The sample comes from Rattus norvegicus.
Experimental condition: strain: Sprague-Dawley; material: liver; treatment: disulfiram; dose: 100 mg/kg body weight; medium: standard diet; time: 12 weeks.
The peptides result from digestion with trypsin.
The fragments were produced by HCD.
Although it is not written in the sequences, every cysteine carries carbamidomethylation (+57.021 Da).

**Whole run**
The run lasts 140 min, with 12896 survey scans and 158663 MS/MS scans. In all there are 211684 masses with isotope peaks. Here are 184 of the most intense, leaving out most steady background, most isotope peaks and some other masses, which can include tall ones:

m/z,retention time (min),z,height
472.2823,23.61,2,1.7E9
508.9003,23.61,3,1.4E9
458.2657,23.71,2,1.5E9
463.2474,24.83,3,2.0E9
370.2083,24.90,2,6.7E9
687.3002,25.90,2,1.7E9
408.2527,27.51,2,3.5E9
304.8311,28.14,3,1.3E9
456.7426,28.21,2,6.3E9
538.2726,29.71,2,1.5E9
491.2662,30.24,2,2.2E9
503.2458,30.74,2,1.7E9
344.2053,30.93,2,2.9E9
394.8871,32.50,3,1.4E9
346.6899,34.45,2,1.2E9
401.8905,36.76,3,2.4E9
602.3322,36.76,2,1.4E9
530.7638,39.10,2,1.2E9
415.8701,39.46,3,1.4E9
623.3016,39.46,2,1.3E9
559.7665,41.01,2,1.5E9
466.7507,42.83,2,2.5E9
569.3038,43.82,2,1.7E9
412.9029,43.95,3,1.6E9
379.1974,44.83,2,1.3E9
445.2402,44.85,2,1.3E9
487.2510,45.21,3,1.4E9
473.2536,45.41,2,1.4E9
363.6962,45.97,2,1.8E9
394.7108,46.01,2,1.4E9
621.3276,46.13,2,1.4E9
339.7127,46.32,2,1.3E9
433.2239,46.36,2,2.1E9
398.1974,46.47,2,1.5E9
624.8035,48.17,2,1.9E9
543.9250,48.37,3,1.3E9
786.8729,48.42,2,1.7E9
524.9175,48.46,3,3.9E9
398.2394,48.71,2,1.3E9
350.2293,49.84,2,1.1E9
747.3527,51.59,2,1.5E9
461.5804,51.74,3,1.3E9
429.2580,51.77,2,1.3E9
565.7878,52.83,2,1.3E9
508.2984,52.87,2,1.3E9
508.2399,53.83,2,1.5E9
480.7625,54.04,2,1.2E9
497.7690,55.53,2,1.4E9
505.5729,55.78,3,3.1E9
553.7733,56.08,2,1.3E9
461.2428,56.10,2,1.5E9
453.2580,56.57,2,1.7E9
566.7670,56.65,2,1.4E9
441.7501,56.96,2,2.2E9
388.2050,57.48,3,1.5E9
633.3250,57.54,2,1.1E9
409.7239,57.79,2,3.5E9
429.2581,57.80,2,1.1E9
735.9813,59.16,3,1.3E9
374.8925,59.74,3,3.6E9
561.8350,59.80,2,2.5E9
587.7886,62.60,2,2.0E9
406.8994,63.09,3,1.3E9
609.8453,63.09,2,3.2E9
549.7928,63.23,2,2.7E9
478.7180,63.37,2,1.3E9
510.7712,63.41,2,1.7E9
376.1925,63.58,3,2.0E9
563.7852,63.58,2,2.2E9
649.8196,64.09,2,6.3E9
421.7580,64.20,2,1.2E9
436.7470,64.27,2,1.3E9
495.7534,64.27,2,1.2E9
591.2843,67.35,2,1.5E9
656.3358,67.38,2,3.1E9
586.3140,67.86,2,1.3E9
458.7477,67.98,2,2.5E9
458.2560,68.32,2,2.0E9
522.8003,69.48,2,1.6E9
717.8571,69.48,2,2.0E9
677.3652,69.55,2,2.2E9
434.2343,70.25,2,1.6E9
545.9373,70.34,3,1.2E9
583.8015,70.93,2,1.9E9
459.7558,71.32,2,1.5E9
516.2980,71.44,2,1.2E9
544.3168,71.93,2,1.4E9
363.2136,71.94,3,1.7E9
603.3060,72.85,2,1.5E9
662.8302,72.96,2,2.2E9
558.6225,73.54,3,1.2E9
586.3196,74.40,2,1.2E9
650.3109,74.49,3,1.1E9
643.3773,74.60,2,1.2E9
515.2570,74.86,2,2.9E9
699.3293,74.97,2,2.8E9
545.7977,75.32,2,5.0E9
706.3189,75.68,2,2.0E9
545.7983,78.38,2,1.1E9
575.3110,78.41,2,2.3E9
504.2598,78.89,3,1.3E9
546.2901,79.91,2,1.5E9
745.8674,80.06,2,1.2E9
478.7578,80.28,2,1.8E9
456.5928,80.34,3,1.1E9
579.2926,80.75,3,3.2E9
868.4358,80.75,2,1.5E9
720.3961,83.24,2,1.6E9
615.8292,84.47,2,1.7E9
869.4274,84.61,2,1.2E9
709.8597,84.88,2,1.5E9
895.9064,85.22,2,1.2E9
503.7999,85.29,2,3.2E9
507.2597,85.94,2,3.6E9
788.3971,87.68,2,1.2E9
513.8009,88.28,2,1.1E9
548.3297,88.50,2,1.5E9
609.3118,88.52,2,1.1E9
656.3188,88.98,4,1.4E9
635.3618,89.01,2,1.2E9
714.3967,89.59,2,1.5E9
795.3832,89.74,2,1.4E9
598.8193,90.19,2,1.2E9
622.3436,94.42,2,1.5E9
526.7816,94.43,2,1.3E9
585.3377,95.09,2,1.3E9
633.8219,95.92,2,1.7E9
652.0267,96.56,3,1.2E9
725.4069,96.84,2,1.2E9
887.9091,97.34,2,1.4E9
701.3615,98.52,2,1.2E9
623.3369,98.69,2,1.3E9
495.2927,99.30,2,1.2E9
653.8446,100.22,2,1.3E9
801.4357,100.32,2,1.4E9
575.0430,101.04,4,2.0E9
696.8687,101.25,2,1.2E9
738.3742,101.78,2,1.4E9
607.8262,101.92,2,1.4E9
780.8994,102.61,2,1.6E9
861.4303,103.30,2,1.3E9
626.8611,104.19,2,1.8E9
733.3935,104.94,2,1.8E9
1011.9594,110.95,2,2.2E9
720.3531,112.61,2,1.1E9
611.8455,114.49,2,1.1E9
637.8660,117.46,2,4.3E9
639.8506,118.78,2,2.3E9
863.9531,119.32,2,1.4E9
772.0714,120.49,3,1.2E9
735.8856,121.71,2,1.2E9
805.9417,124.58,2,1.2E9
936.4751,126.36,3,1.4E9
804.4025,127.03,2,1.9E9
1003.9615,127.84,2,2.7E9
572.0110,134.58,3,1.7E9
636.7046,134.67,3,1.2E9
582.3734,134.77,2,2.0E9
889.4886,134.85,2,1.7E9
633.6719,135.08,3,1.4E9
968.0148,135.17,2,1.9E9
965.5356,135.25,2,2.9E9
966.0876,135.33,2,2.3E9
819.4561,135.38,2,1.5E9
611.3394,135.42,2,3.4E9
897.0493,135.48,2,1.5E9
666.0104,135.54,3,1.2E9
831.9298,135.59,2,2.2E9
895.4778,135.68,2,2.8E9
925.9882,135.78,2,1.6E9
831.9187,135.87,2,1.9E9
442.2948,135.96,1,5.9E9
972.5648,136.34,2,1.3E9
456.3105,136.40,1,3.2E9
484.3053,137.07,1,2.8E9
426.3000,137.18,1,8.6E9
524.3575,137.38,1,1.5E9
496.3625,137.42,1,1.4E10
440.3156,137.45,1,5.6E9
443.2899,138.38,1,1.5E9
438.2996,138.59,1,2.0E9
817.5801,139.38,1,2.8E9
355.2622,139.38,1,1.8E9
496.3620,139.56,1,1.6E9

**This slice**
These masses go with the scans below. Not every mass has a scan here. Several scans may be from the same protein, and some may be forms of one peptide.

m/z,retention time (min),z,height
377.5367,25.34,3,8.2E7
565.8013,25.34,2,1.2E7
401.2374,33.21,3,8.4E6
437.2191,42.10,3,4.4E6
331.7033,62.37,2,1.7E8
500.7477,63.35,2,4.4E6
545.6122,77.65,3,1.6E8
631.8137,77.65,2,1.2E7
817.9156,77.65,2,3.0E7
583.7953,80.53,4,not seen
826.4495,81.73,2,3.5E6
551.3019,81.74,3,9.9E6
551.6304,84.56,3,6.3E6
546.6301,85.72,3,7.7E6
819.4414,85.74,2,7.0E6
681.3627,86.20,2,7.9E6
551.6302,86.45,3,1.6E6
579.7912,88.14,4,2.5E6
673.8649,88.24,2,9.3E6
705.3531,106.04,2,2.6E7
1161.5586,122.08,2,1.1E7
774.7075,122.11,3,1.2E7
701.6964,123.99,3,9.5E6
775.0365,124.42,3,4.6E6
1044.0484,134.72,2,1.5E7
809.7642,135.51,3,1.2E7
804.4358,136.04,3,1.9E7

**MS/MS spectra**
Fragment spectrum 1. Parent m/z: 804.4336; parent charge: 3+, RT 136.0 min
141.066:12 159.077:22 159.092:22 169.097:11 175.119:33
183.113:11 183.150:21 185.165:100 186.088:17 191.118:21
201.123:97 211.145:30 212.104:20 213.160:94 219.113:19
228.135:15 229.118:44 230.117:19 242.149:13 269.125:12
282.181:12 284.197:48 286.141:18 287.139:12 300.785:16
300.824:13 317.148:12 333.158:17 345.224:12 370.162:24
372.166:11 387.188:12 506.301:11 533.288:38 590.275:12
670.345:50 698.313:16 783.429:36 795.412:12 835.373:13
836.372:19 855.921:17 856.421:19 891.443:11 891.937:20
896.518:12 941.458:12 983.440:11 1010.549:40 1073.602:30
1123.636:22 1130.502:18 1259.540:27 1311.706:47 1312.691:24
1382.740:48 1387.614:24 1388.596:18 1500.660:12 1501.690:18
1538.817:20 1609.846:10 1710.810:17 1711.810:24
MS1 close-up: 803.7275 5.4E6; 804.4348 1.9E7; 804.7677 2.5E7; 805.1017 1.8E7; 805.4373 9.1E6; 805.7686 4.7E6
Fragment assignments:
175.119	y1
345.224	y3
533.288	y5
670.345	y6
783.429	y7
896.518	y8
1010.549	y9
1123.636	y10
1311.706	y12
1382.740	y13
1538.817	y15
1609.846	y16
213.160	b2
284.197	b3
185.165	a2
186.088	int. GQ
191.118	int. AF-CO
219.113	int. AF
228.135	int. IN
333.158	int. FGQ
372.166	int. GQW
159.092	immonium W
Proposed peptide: IVAFGQWAGVAGMINILHGMGLR [99%]
From: a variant or close relative of Alpha-aminoadipic semialdehyde synthase, mitochondrial (Aass, A2VCW9)

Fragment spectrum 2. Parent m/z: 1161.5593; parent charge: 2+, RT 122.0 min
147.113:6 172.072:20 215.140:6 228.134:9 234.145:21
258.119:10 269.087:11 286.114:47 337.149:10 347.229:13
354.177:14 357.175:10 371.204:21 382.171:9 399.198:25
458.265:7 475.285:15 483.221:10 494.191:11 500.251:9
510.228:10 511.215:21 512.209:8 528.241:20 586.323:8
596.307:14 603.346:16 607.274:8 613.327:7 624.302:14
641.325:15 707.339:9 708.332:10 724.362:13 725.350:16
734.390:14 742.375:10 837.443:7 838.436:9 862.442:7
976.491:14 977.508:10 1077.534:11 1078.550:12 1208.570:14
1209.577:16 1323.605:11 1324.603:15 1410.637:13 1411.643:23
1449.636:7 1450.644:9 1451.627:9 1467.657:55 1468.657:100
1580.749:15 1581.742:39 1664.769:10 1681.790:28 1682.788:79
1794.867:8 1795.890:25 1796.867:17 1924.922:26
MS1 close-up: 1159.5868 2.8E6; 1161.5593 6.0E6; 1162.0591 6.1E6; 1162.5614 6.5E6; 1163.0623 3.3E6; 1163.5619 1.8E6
Fragment assignments:
147.113	y1
234.145	y2
347.229	y3
475.285	y4
603.346	y5
734.390	y6
862.442	y7
976.491	y8
1077.534	y9
1208.570	y10
1323.605	y11
1410.637	y12
1467.657	y13
1580.749	y14
1681.790	y15
1794.867	y16
172.072	b2
286.114	b3
399.198	b4
528.241	b5
641.325	b6
742.375	b7
458.265	y4-NH3
586.323	y5-NH3
1449.636	y13-H2O
1664.769	y15-NH3
269.087	b3-NH3
382.171	b4-NH3
510.228	b5-H2O
511.215	b5-NH3
624.302	b6-NH3
724.362	b7-H2O
725.350	b7-NH3
837.443	b8-H2O
838.436	b8-NH3
258.119	a3
371.204	a4
613.327	a6
215.140	int. IT
228.134	int. NI
357.175	int. NIE
1209.577	y10 isotope
1324.603	y11 isotope
1450.644	y13-H2O isotope
Proposed peptide: GNNIEITLGSDMTNQMQQLSK [99%]
From: Alpha-aminoadipic semialdehyde synthase, mitochondrial (Aass, A2VCW9)

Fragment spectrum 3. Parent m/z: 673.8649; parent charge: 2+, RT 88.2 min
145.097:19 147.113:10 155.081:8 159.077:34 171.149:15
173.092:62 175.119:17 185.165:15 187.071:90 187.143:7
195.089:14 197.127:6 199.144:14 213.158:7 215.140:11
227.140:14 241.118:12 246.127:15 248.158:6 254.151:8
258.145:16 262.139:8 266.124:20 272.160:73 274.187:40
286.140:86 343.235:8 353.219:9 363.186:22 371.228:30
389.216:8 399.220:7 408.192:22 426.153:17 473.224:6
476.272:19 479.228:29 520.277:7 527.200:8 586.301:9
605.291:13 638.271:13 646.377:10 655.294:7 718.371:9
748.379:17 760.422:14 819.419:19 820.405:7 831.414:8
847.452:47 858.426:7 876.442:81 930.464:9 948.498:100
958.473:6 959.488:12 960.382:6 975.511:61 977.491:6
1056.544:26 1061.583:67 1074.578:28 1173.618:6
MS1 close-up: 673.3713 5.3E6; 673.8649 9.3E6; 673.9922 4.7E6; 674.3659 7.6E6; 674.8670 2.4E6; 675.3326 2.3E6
Fragment assignments:
147.113	y1
262.139	y2
363.186	y3
476.272	y4
646.377	y6
760.422	y7
847.452	y8
948.498	y9
1061.583	y10
187.071	b2
286.140	b3
399.220	b4
159.077	a2
258.145	a3
371.228	a4
Proposed peptide: DAVITSNGLLTDK [99%]
From: Alpha-aminoadipic semialdehyde synthase, mitochondrial (Aass, A2VCW9)

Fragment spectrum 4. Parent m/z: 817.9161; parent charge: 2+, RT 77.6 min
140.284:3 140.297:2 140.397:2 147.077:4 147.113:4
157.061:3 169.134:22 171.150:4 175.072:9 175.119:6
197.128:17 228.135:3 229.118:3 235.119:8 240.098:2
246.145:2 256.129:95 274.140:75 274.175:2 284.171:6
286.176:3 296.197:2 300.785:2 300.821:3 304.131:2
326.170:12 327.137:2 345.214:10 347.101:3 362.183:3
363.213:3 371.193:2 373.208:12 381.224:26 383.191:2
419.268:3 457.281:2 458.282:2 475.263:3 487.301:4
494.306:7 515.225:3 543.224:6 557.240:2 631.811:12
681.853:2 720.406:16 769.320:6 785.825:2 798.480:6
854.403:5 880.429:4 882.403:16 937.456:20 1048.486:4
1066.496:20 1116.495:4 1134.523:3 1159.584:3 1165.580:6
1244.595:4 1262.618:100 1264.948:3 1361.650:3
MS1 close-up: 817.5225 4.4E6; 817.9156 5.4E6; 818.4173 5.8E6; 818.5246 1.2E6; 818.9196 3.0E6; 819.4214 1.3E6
Fragment assignments:
147.113	y1
284.171	y2
381.224	y3
494.306	y4
720.406	y6
880.429	y7
937.456	y8
1066.496	y9
1165.580	y10
1262.618	y11
631.811	y11++
175.072	b2
274.140	b3
373.208	b4
363.213	y3-H2O
1048.486	y9-H2O
1244.595	y11-H2O
157.061	b2-H2O
256.129	b3-H2O
147.077	a2
246.145	a3
345.214	a4
169.134	int. VP-CO
197.128	int. VP
229.118	int. VE
235.119	int. PH
286.176	int. SVV
296.197	int. VVP
326.170	int. PVE
347.101	int. EGC
383.191	int. PVEG
543.224	int. PVEGC
Proposed peptide: SSVVPVEGCPELPHK [99%]
From: Alpha-aminoadipic semialdehyde synthase, mitochondrial (Aass, A2VCW9)

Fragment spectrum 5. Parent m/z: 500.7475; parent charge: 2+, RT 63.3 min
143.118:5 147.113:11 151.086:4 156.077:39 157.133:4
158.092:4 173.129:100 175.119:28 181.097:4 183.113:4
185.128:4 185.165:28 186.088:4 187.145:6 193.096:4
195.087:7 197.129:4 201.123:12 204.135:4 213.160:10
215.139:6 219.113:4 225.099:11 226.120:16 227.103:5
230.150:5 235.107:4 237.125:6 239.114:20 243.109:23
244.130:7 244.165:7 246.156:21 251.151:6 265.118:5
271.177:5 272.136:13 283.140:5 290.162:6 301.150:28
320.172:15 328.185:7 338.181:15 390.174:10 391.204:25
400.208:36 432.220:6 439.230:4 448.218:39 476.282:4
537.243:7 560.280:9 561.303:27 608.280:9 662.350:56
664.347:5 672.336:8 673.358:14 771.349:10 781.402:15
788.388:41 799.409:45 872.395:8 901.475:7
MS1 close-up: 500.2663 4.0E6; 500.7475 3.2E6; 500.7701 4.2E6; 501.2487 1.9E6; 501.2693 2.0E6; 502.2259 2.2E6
Fragment assignments:
156.077	y1
243.109	y2
390.174	y3
537.243	y4
608.280	y5
771.349	y6
872.395	y7
230.150	b2
225.099	y2-H2O
Proposed peptide: KTYAFFSH [90%]
From: Alpha-aminoadipic semialdehyde synthase, mitochondrial (Aass, A2VCW9)

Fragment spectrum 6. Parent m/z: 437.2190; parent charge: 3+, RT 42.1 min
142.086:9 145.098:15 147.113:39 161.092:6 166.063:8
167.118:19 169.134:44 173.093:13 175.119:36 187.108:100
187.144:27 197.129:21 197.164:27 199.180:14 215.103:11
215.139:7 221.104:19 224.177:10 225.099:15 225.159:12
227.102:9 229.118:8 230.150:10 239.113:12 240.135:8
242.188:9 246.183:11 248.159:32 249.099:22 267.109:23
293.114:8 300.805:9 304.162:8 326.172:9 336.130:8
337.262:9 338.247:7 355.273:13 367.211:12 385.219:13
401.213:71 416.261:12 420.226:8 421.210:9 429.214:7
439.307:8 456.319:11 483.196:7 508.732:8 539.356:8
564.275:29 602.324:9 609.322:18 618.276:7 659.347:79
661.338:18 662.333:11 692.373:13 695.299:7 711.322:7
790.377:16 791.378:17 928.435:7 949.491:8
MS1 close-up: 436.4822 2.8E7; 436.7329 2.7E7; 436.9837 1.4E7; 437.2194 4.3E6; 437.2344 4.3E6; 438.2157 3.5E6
Fragment assignments:
175.119	y1
304.162	y2
401.213	y3
564.275	y4
692.373	y5
197.129	b2
326.172	b3
618.276	b5
169.134	a2
421.210	int. YEK
Proposed peptide: PVEYEKYPER [99%]
From: Alpha-aminoadipic semialdehyde synthase, mitochondrial (Aass, A2VCW9)

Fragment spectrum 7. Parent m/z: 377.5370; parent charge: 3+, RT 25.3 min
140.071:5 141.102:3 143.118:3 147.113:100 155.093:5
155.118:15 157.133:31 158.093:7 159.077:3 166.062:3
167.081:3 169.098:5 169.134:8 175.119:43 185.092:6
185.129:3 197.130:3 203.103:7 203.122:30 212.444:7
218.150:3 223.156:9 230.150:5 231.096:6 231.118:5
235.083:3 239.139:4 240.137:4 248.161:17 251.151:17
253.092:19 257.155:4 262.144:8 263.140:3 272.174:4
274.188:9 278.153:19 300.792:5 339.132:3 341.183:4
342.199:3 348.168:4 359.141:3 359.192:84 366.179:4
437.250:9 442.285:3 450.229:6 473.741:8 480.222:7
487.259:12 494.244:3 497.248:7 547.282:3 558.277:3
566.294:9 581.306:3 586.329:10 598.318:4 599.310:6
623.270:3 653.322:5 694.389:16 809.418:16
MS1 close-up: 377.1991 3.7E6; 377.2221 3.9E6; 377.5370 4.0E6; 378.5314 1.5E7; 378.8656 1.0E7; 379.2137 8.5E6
Fragment assignments:
175.119	y1
274.188	y2
437.250	y3
566.294	y4
694.389	y5
809.418	y6
473.741	y7++
185.129	b2
158.093	y1-NH3
157.133	a2
366.179	int. IHD
Proposed peptide: AIHDKEYVR [99%]
From: Alpha-aminoadipic semialdehyde synthase, mitochondrial (Aass, A2VCW9)

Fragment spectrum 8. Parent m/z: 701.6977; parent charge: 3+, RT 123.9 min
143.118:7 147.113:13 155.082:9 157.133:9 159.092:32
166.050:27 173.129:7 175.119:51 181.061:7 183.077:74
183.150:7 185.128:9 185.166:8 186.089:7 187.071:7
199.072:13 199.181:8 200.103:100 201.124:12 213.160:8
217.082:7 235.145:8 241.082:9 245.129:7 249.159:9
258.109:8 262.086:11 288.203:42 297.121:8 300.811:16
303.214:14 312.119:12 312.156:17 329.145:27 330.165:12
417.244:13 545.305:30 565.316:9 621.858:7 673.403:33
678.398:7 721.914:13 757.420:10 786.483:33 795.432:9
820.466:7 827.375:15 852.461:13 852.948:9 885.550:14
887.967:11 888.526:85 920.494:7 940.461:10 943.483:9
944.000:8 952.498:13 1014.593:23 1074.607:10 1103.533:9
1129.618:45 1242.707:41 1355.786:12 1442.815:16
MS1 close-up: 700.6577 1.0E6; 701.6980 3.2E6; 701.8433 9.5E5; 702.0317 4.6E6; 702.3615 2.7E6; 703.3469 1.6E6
Fragment assignments:
175.119	y1
288.203	y2
417.244	y3
545.305	y4
673.403	y5
786.483	y6
885.550	y7
1014.593	y8
1129.618	y9
565.316	y9++
1242.707	y10
621.858	y10++
1355.786	y11
678.398	y11++
1442.815	y12
721.914	y12++
795.432	y13++
852.461	y14++
887.967	y15++
952.498	y16++
200.103	b2
329.145	b3
920.494	y16-CH4SO++
943.483	y16-H2O++
183.077	b2-NH3
312.119	b3-NH3
173.129	int. SL-CO
185.166	int. VL-CO
186.089	int. AN
201.124	int. SL
213.160	int. VL
258.109	int. QE
262.086	int. NM(ox)
Proposed peptide: AQEANM(ox)SLLDEVLKQEIR [99%]
From: Alpha-aminoadipic semialdehyde synthase, mitochondrial (Aass, A2VCW9)

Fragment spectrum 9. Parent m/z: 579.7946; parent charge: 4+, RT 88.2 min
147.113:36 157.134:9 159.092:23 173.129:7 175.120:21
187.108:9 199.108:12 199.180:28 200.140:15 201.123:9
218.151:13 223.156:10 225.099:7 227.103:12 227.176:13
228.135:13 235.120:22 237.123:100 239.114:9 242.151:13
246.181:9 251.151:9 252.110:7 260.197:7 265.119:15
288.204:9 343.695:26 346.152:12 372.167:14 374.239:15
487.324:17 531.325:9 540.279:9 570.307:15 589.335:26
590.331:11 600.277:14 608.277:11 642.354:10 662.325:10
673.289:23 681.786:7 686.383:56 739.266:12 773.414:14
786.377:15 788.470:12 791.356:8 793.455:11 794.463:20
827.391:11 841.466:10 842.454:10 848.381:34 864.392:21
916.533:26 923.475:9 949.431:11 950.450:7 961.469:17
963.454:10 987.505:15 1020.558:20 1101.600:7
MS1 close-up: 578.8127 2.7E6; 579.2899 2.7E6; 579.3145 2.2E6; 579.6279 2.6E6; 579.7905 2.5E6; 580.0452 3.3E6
Fragment assignments:
175.120	y1
791.356	y6
848.381	y7
961.469	y8
227.176	b2
199.180	a2
Proposed peptide: LLALGHHTPFMHLGMAHNYR [90%]
From: Alpha-aminoadipic semialdehyde synthase, mitochondrial (Aass, A2VCW9)
Another precursor seems to contribute: TYFSHIDVSPGSAQVK (3+), giving y1 147.113, y2 246.181, b2 265.119, y3 374.239, y6 589.335, y7 686.383, y8 773.414, b7 864.392, b8 963.454, y10 987.505

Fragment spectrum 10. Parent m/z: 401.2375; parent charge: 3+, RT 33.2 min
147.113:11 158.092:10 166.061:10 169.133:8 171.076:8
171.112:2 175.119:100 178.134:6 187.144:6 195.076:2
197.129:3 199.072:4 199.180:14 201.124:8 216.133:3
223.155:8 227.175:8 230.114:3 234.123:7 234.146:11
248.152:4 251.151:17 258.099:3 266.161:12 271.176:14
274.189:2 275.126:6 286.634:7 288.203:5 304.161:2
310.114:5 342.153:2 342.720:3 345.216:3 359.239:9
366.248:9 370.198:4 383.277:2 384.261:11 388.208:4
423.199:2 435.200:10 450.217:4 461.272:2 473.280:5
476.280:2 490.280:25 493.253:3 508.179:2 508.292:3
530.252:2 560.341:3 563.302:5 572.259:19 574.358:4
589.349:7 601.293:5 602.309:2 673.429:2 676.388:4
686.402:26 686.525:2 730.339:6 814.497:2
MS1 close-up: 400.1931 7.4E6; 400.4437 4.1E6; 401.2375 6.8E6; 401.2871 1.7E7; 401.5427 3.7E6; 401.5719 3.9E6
Fragment assignments:
175.119	y1
288.203	y2
359.239	y3
490.280	y4
589.349	y5
686.402	y6
814.497	y7
476.280	y8++
251.151	b2
388.208	b3
158.092	y1-NH3
271.176	y2-NH3
370.198	b3-H2O
223.155	a2
169.133	int. PV-CO
197.129	int. PV
266.161	int. HK
275.126	int. HH
Proposed peptide: LHHKPVMALR [99%]
From: Alpha-aminoadipic semialdehyde synthase, mitochondrial (Aass, A2VCW9)

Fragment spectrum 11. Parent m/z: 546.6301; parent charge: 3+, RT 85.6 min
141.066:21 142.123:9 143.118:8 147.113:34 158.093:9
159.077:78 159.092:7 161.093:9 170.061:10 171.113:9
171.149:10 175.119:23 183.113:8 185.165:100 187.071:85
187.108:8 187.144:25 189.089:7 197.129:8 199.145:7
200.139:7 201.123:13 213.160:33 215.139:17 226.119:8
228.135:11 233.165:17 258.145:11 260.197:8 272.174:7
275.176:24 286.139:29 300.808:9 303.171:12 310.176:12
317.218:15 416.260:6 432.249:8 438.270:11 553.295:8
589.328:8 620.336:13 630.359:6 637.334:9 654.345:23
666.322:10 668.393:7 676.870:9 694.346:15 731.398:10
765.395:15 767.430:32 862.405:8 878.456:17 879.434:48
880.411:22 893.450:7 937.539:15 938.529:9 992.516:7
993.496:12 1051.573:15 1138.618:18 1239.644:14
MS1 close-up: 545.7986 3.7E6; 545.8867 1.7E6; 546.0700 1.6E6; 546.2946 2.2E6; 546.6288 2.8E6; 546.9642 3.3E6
Compared with scan 3, the neutral mass is about 291.15 Da heavier. Shared peaks include scan 3's b2, b3 and y1. Moved by the same mass: scan 3's y2 to 553.295 (y4 here), y3 to 654.345 (y5 here), y4 to 767.430 (y6 here), y6 to 937.539 (y8 here), y7 to 1051.573 (y9 here).
Fragment assignments:
147.113	y1
310.176	y2
438.270	y3
553.295	y4
654.345	y5
767.430	y6
937.539	y8
1051.573	y9
1138.618	y10
1239.644	y11
620.336	y11++
676.870	y12++
187.071	b2
286.139	b3
432.249	y7-NH3++
159.077	a2
258.145	a3
Proposed peptide: DAVITSNGLLTDKYK [99%]
From: Alpha-aminoadipic semialdehyde synthase, mitochondrial (Aass, A2VCW9)

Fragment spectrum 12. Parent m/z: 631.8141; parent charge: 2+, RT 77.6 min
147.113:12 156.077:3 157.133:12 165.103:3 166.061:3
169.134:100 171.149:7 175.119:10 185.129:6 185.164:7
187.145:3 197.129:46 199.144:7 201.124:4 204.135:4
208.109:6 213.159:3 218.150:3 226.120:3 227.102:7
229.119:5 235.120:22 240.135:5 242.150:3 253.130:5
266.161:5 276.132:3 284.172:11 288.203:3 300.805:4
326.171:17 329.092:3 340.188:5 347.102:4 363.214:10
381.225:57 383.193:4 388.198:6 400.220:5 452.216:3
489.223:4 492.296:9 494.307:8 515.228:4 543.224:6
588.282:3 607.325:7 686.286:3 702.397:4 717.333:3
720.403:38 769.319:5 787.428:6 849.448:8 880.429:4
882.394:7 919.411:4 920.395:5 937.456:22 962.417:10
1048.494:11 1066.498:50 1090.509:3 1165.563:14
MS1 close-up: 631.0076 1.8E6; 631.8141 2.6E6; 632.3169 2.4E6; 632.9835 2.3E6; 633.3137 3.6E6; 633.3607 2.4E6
Relative to scan 4, this peptide measures about 372.20 Da lighter. The two peak together, so the shorter may have broken off the longer in the ion source. Recurring here: scan 4's y2, y3, y4, y6, y7, y8, y9 and y10.
Fragment assignments:
147.113	y1
284.172	y2
381.225	y3
494.307	y4
720.403	y6
880.429	y7
937.456	y8
1066.498	y9
1165.563	y10
197.129	b2
326.171	b3
383.193	b4
543.224	b5
769.319	b7
266.161	y2-H2O
363.214	y3-H2O
702.397	y6-H2O
1048.494	y9-H2O
169.134	a2
515.228	a5
201.124	int. VE-CO
227.102	int. PE
229.119	int. VE
235.120	int. PH
329.092	int. EGC-H2O
340.188	int. PEL
347.102	int. EGC
Proposed peptide: PVEGCPELPHK [99%]
From: Alpha-aminoadipic semialdehyde synthase, mitochondrial (Aass, A2VCW9)

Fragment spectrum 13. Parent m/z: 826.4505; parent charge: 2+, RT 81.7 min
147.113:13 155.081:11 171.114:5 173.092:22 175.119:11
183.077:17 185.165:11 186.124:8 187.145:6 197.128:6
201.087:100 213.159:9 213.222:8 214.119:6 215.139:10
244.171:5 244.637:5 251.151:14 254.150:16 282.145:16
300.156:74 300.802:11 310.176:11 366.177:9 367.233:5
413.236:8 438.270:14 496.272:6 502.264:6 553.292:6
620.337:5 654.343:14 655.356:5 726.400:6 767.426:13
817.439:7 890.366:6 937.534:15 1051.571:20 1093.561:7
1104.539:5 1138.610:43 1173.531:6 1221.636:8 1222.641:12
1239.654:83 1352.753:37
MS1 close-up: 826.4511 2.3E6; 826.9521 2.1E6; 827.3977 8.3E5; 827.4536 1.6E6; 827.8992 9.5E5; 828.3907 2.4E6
Fragment assignments:
147.113	y1
310.176	y2
438.270	y3
553.292	y4
654.343	y5
767.426	y6
937.534	y8
1051.571	y9
1138.610	y10
1239.654	y11
620.337	y11++
1352.753	y12
726.400	y13++
201.087	b2
300.156	b3
413.236	b4
1221.636	y11-H2O
1222.641	y11-NH3
183.077	b2-H2O
282.145	b3-H2O
496.272	b5-H2O
173.092	a2
817.439	precursor-H2O++
171.114	int. AV
185.165	int. VI-CO
187.145	int. IT-CO
197.128	int. IT-H2O
213.159	int. VI
215.139	int. IT
Proposed peptide: EAVITSNGLLTDKYK [99%]
From: a variant or close relative of Alpha-aminoadipic semialdehyde synthase, mitochondrial (Aass, A2VCW9)

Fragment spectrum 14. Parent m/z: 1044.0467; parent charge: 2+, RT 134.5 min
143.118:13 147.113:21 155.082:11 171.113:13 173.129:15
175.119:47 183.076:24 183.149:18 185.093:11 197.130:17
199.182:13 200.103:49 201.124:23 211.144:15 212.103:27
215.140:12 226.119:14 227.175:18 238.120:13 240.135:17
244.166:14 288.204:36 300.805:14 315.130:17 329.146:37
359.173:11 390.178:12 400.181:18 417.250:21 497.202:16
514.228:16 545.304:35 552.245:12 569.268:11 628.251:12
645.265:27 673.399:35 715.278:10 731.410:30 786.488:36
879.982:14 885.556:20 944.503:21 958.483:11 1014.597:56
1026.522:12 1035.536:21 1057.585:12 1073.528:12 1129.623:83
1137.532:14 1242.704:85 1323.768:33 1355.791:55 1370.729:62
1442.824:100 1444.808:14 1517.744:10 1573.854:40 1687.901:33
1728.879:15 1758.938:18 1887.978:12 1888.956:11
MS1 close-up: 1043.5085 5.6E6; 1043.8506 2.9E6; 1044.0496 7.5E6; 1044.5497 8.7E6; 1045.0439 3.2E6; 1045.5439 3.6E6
Compared with scan 8, the neutral mass is about 15.99 Da lighter. Shared peaks include that scan's y5, y6, y7, y8, y9, y10, y11 and y12. Shifted by that mass, divided by the ion's charge: that scan's y15++ to 879.982, y16++ to 944.503.
Fragment assignments:
175.119	y1
288.204	y2
417.250	y3
545.304	y4
673.399	y5
786.488	y6
885.556	y7
1014.597	y8
1129.623	y9
1242.704	y10
1355.791	y11
1442.824	y12
1573.854	y13
1687.901	y14
1758.938	y15
879.982	y15++
1887.978	y16
944.503	y16++
200.103	b2
329.146	b3
400.181	b4
514.228	b5
645.265	b6
958.483	b9
183.076	b2-NH3
497.202	b5-NH3
628.251	b6-NH3
715.278	b7-NH3
1035.536	precursor-NH3++
173.129	int. SL-CO
199.182	int. LL-CO
201.124	int. SL
227.175	int. LL
315.130	int. EAN
Proposed peptide: AQEANMSLLDEVLKQEIR [99%]
From: Alpha-aminoadipic semialdehyde synthase, mitochondrial (Aass, A2VCW9)

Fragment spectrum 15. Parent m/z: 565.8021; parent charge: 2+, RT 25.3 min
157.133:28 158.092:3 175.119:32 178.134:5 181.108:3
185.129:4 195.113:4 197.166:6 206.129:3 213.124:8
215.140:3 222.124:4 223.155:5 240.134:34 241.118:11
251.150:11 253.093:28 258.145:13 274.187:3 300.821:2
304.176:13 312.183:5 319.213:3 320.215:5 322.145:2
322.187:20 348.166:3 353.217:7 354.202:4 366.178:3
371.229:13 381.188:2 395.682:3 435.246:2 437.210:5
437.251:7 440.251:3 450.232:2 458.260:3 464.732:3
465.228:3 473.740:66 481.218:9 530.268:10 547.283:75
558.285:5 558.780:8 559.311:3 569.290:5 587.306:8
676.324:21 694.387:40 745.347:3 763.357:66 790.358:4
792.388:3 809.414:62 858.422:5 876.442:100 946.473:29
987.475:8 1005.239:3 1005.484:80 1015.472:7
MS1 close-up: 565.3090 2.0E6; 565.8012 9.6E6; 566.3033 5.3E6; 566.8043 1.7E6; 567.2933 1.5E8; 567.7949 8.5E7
The same neutral mass as scan 7, in a different charge state and at about the same time. Recurring here: scan 7's b2, y1, y2, y3, y5, y6 and y7++.
Fragment assignments:
175.119	y1
274.187	y2
437.251	y3
694.387	y5
809.414	y6
946.473	y7
473.740	y7++
185.129	b2
322.187	b3
437.210	b4
158.092	y1-NH3
792.388	y6-NH3
464.732	y7-H2O++
465.228	y7-NH3++
304.176	b3-H2O
157.133	a2
366.178	int. IHD
381.188	int. HDK
Proposed peptide: AIHDKEYVR [99%]
From: Alpha-aminoadipic semialdehyde synthase, mitochondrial (Aass, A2VCW9)

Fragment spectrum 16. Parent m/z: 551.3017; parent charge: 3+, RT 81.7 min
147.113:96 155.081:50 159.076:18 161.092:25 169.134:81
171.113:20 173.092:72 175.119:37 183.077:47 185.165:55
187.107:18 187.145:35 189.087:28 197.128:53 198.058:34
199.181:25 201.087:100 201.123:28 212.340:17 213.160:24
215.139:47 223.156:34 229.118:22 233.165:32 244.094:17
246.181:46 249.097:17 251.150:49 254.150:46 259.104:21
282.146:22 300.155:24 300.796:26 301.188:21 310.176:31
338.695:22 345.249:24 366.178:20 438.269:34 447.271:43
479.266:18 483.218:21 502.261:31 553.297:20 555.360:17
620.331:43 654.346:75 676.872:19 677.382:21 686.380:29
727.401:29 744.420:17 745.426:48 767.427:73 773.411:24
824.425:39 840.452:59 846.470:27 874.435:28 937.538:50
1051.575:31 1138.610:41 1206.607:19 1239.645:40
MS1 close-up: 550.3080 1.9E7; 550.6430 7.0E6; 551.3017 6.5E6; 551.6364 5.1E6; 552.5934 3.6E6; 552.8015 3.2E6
Same neutral mass as scan 13, at another charge and at about the same time. Recurring here: that scan's y4, y5, y6, y8, y9, y10, y11 and y11++.
Fragment assignments:
147.113	y1
310.176	y2
438.269	y3
553.297	y4
654.346	y5
767.427	y6
937.538	y8
1051.575	y9
1138.610	y10
1239.645	y11
620.331	y11++
676.872	y12++
201.087	b2
300.155	b3
183.077	b2-H2O
282.146	b3-H2O
173.092	a2
259.104	int. SNG
Proposed peptide: EAVITSNGLLTDKYK [99%]
From: a variant or close relative of Alpha-aminoadipic semialdehyde synthase, mitochondrial (Aass, A2VCW9)

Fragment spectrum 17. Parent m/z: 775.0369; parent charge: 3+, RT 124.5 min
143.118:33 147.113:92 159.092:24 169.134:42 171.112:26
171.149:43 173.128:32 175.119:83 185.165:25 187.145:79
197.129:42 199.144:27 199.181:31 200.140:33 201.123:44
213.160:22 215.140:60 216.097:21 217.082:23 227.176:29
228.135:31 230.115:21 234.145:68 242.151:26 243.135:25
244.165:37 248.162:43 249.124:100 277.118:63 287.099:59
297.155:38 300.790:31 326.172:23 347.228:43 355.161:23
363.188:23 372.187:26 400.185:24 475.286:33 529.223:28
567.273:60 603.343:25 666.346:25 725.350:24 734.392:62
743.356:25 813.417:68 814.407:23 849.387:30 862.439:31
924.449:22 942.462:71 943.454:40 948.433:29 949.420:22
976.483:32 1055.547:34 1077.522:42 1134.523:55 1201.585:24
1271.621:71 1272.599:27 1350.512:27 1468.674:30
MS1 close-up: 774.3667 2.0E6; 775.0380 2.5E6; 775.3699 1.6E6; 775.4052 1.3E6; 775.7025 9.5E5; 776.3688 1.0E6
Compared with scan 2, the neutral mass is about 0.98 Da heavier. Recurring here: scan 2's y2, y3, y4, y5, y6, y7, y8 and y9. Moved by the same mass: scan 2's b3 to 287.099, b4 to 400.185, b5 to 529.223, b7 to 743.356.
Fragment assignments:
147.113	y1
234.145	y2
347.228	y3
475.286	y4
603.343	y5
734.392	y6
862.439	y7
976.483	y8
1077.522	y9
287.099	b3
400.185	b4
529.223	b5
743.356	b7
725.350	b7-H2O
372.187	a4
Proposed peptide: GN(deam)NIEITLGSDMTNQMQQLSK [55%]; alternatively GNN(deam)IEITLGSDMTNQMQQLSK [40%]
The peaks do not settle the modification site.
From: Alpha-aminoadipic semialdehyde synthase, mitochondrial (Aass, A2VCW9)

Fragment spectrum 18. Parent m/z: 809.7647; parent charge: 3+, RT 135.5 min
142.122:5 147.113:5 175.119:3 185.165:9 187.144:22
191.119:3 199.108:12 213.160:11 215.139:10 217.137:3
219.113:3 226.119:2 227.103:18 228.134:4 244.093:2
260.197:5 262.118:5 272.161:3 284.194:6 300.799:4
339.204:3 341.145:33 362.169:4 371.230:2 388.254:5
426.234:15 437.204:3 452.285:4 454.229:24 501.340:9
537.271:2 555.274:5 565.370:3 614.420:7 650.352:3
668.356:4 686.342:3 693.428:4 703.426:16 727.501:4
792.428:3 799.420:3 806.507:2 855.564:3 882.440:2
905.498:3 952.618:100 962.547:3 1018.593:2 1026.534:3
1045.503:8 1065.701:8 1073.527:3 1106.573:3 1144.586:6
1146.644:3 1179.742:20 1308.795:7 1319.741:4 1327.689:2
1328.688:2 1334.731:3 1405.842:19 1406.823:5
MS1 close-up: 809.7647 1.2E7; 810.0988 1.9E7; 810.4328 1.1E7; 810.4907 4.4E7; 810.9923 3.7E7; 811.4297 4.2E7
Relative to scan 1, the neutral mass is about 15.99 Da heavier. Recurring here: that scan's b2, b3 and y1. Shifted by that mass: scan 1's y6 to 686.342, y7 to 799.420, y9 to 1026.534, y12 to 1327.689.
Fragment assignments:
175.119	y1
686.342	y6
799.420	y7
1026.534	y9
1327.689	y12
213.160	b2
284.194	b3
962.547	y9-CH4SO
1334.731	y13-CH4SO
185.165	a2
1328.688	y12 isotope
Proposed peptide: IVAFGQWAGVAGMINILHGM(ox)GLR [90%]
From: a variant or close relative of Alpha-aminoadipic semialdehyde synthase, mitochondrial (Aass, A2VCW9)

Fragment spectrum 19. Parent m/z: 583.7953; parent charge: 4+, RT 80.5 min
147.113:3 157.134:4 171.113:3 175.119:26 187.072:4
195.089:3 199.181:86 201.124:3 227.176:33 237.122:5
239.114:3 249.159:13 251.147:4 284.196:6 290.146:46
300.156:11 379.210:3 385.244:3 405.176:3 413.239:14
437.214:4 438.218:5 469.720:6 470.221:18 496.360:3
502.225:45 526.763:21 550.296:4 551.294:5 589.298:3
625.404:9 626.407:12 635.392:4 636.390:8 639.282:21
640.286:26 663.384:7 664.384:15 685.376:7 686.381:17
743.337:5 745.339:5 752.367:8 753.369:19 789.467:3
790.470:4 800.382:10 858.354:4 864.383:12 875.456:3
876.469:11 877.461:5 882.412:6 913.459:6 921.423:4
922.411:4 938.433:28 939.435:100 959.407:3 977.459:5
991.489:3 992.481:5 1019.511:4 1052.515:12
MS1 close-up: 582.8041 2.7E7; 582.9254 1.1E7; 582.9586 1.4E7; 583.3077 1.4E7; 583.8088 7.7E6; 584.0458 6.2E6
Relative to scan 9, the neutral mass is about 16.00 Da heavier. The peaks in common include that scan's b2 and y1. Moved by the same mass: scan 9's y7 to 864.383, y8 to 977.459.
Fragment assignments:
175.119	y1
864.383	y7
977.459	y8
745.339	y12++
227.176	b2
800.382	y7-CH4SO
913.459	y8-CH4SO
413.239	b8-H2O++
199.181	a2
379.210	int. ALGH
Proposed peptide: LLALGHHTPFMHLGM(ox)AHNYR [90%]
From: Alpha-aminoadipic semialdehyde synthase, mitochondrial (Aass, A2VCW9)

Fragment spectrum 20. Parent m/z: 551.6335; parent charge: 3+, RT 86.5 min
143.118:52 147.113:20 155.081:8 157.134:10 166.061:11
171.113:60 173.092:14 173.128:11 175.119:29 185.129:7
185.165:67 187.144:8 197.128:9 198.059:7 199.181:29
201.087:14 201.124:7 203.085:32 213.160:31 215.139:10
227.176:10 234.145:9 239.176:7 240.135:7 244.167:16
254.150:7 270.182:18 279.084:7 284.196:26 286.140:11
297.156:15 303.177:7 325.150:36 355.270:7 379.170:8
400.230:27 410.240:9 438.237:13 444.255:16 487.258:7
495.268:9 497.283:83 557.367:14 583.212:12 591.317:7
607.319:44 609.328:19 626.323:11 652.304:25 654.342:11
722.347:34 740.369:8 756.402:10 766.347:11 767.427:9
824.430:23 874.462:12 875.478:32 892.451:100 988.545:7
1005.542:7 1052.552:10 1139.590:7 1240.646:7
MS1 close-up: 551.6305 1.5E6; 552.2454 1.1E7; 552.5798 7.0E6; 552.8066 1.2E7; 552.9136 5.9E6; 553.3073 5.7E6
Against scan 13, this peptide measures about 0.99 Da heavier. Shared peaks include scan 13's b2, y1, y5 and y6. Moved by the same mass: that scan's y9 to 1052.552, y10 to 1139.590, y11 to 1240.646.
Fragment assignments:
147.113	y1
654.342	y5
767.427	y6
1052.552	y9
1139.590	y10
1240.646	y11
201.087	b2
173.092	a2
Proposed peptide: EAVITSN(deam)GLLTDKYK [60%]; alternatively anything else [40%]
From: a variant or close relative of Alpha-aminoadipic semialdehyde synthase, mitochondrial (Aass, A2VCW9), if the peptide is right

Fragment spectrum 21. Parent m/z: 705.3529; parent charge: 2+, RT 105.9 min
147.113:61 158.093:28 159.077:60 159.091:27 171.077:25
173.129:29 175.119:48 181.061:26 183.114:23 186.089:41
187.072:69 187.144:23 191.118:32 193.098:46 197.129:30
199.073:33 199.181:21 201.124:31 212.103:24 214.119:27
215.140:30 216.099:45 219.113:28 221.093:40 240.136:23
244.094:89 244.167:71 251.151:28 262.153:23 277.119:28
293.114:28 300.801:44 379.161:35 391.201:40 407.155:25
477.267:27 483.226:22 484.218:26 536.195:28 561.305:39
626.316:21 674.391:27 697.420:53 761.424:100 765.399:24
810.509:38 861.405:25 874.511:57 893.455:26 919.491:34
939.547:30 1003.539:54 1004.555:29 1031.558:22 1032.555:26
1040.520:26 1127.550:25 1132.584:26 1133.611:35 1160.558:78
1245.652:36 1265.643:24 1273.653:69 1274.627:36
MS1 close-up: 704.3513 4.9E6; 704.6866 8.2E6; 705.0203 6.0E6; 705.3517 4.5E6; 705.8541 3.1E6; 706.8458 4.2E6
Fragment assignments:
147.113	y1
244.167	y2
391.201	y3
561.305	y5
674.391	y6
761.424	y7
874.511	y8
1003.539	y9
187.072	b2
244.094	b3
407.155	b4
536.195	b5
810.509	y8-CH4SO
939.547	y9-CH4SO
159.077	a2
216.099	a3
379.161	a4
Proposed peptide: DAGYEISLGLM(ox)PK [99%]
From: Alpha-aminoadipic semialdehyde synthase, mitochondrial (Aass, A2VCW9)

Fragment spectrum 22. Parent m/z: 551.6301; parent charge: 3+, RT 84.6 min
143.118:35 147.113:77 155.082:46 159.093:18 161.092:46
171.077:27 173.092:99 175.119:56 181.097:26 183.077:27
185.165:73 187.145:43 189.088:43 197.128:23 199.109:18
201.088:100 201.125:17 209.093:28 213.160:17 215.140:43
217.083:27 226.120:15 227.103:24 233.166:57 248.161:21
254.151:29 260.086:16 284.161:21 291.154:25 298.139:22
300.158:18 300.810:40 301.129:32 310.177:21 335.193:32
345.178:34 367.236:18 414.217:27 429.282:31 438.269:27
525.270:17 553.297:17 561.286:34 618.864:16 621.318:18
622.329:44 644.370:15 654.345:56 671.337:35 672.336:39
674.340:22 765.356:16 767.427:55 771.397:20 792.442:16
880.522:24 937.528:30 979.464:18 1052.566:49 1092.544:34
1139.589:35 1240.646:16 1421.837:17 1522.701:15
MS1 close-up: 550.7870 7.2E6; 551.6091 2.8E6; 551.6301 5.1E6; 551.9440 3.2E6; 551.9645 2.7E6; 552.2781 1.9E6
Relative to scan 13, the neutral mass is about 0.98 Da heavier. Shared peaks include scan 13's b3, y1, y2, y3, y4, y5, y6 and y8. Shifted by that mass: scan 13's y9 to 1052.566, y10 to 1139.589, y11 to 1240.646.
Fragment assignments:
147.113	y1
310.177	y2
438.269	y3
553.297	y4
654.345	y5
767.427	y6
880.522	y7
937.528	y8
1052.566	y9
1139.589	y10
1240.646	y11
201.088	b2
300.158	b3
561.286	y10-H2O++
183.077	b2-H2O
173.092	a2
260.086	int. SN(deam)G
345.178	int. TDK
Proposed peptide: EAVITSN(deam)GLLTDKYK [99%]
From: a variant or close relative of Alpha-aminoadipic semialdehyde synthase, mitochondrial (Aass, A2VCW9)

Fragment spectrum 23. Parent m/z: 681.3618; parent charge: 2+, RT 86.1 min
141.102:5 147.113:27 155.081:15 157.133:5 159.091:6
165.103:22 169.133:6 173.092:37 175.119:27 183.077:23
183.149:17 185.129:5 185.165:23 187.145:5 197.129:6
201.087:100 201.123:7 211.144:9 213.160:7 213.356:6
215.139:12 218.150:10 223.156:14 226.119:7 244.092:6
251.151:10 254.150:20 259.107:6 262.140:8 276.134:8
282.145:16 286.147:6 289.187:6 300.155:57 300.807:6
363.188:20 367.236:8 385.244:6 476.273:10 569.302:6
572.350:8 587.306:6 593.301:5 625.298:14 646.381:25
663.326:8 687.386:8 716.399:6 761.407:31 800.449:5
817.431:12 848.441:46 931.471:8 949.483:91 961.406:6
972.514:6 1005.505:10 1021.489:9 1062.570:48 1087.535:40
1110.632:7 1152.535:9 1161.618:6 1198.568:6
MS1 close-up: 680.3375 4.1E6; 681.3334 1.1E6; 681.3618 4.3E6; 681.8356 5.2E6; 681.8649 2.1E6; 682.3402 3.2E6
Relative to scan 22, this peptide measures about 291.16 Da lighter. The peaks in common include that scan's b2, b3 and y1. Shifted by that mass: scan 22's y4 to 262.140 (y2 here), y5 to 363.188 (y3 here), y6 to 476.273 (y4 here), y8 to 646.381 (y6 here), y9 to 761.407 (y7 here).
Fragment assignments:
147.113	y1
262.140	y2
363.188	y3
476.273	y4
646.381	y6
761.407	y7
848.441	y8
949.483	y9
1062.570	y10
201.087	b2
300.155	b3
931.471	y9-H2O
183.077	b2-H2O
282.145	b3-H2O
173.092	a2
185.165	int. VI-CO
187.145	int. IT-CO
197.129	int. IT-H2O
213.160	int. VI
215.139	int. IT
385.244	int. AVIT
Proposed peptide: EAVITSN(deam)GLLTDK [99%]
From: a variant or close relative of Alpha-aminoadipic semialdehyde synthase, mitochondrial (Aass, A2VCW9)

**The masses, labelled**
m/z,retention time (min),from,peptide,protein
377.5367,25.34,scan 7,AIHDKEYVR,Aass
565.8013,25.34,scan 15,AIHDKEYVR,Aass
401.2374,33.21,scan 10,LHHKPVMALR,Aass
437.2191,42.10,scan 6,PVEYEKYPER,Aass
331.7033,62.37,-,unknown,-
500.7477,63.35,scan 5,KTYAFFSH,Aass
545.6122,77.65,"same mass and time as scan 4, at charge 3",SSVVPVEGCPELPHK,Aass
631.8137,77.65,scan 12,PVEGCPELPHK,Aass
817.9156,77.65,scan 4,SSVVPVEGCPELPHK,Aass
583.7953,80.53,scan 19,LLALGHHTPFMHLGM(ox)AHNYR,Aass
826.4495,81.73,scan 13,EAVITSNGLLTDKYK,a variant or close relative of Aass
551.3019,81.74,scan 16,EAVITSNGLLTDKYK,a variant or close relative of Aass
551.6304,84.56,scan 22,EAVITSN(deam)GLLTDKYK,a variant or close relative of Aass
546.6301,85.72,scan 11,DAVITSNGLLTDKYK,Aass
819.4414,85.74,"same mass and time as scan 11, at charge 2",DAVITSNGLLTDKYK,Aass
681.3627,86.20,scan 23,EAVITSN(deam)GLLTDK,a variant or close relative of Aass
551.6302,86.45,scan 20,EAVITSN(deam)GLLTDKYK (uncertain),"a variant or close relative of Aass, if the peptide is right"
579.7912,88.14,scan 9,LLALGHHTPFMHLGMAHNYR,Aass
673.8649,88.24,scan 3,DAVITSNGLLTDK,Aass
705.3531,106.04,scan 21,DAGYEISLGLM(ox)PK,Aass
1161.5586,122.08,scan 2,GNNIEITLGSDMTNQMQQLSK,Aass
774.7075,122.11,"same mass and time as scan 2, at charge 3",GNNIEITLGSDMTNQMQQLSK,Aass
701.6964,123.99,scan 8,AQEANM(ox)SLLDEVLKQEIR,Aass
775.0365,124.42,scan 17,GN(deam)NIEITLGSDMTNQMQQLSK (site uncertain),Aass
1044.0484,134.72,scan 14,AQEANMSLLDEVLKQEIR,Aass
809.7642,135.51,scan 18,IVAFGQWAGVAGMINILHGM(ox)GLR,a variant or close relative of Aass
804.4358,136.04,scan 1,IVAFGQWAGVAGMINILHGMGLR,a variant or close relative of Aass

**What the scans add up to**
- Scans 1, 2, 3, 4, 5, 6, 7, 8, 9, 10, 11, 12, 13, 14, 15, 16, 17, 18, 19, 21, 22 and 23: 15 peptides of Alpha-aminoadipic semialdehyde synthase, mitochondrial (Aass, A2VCW9) or of its close relatives. Scan 20 may belong here too.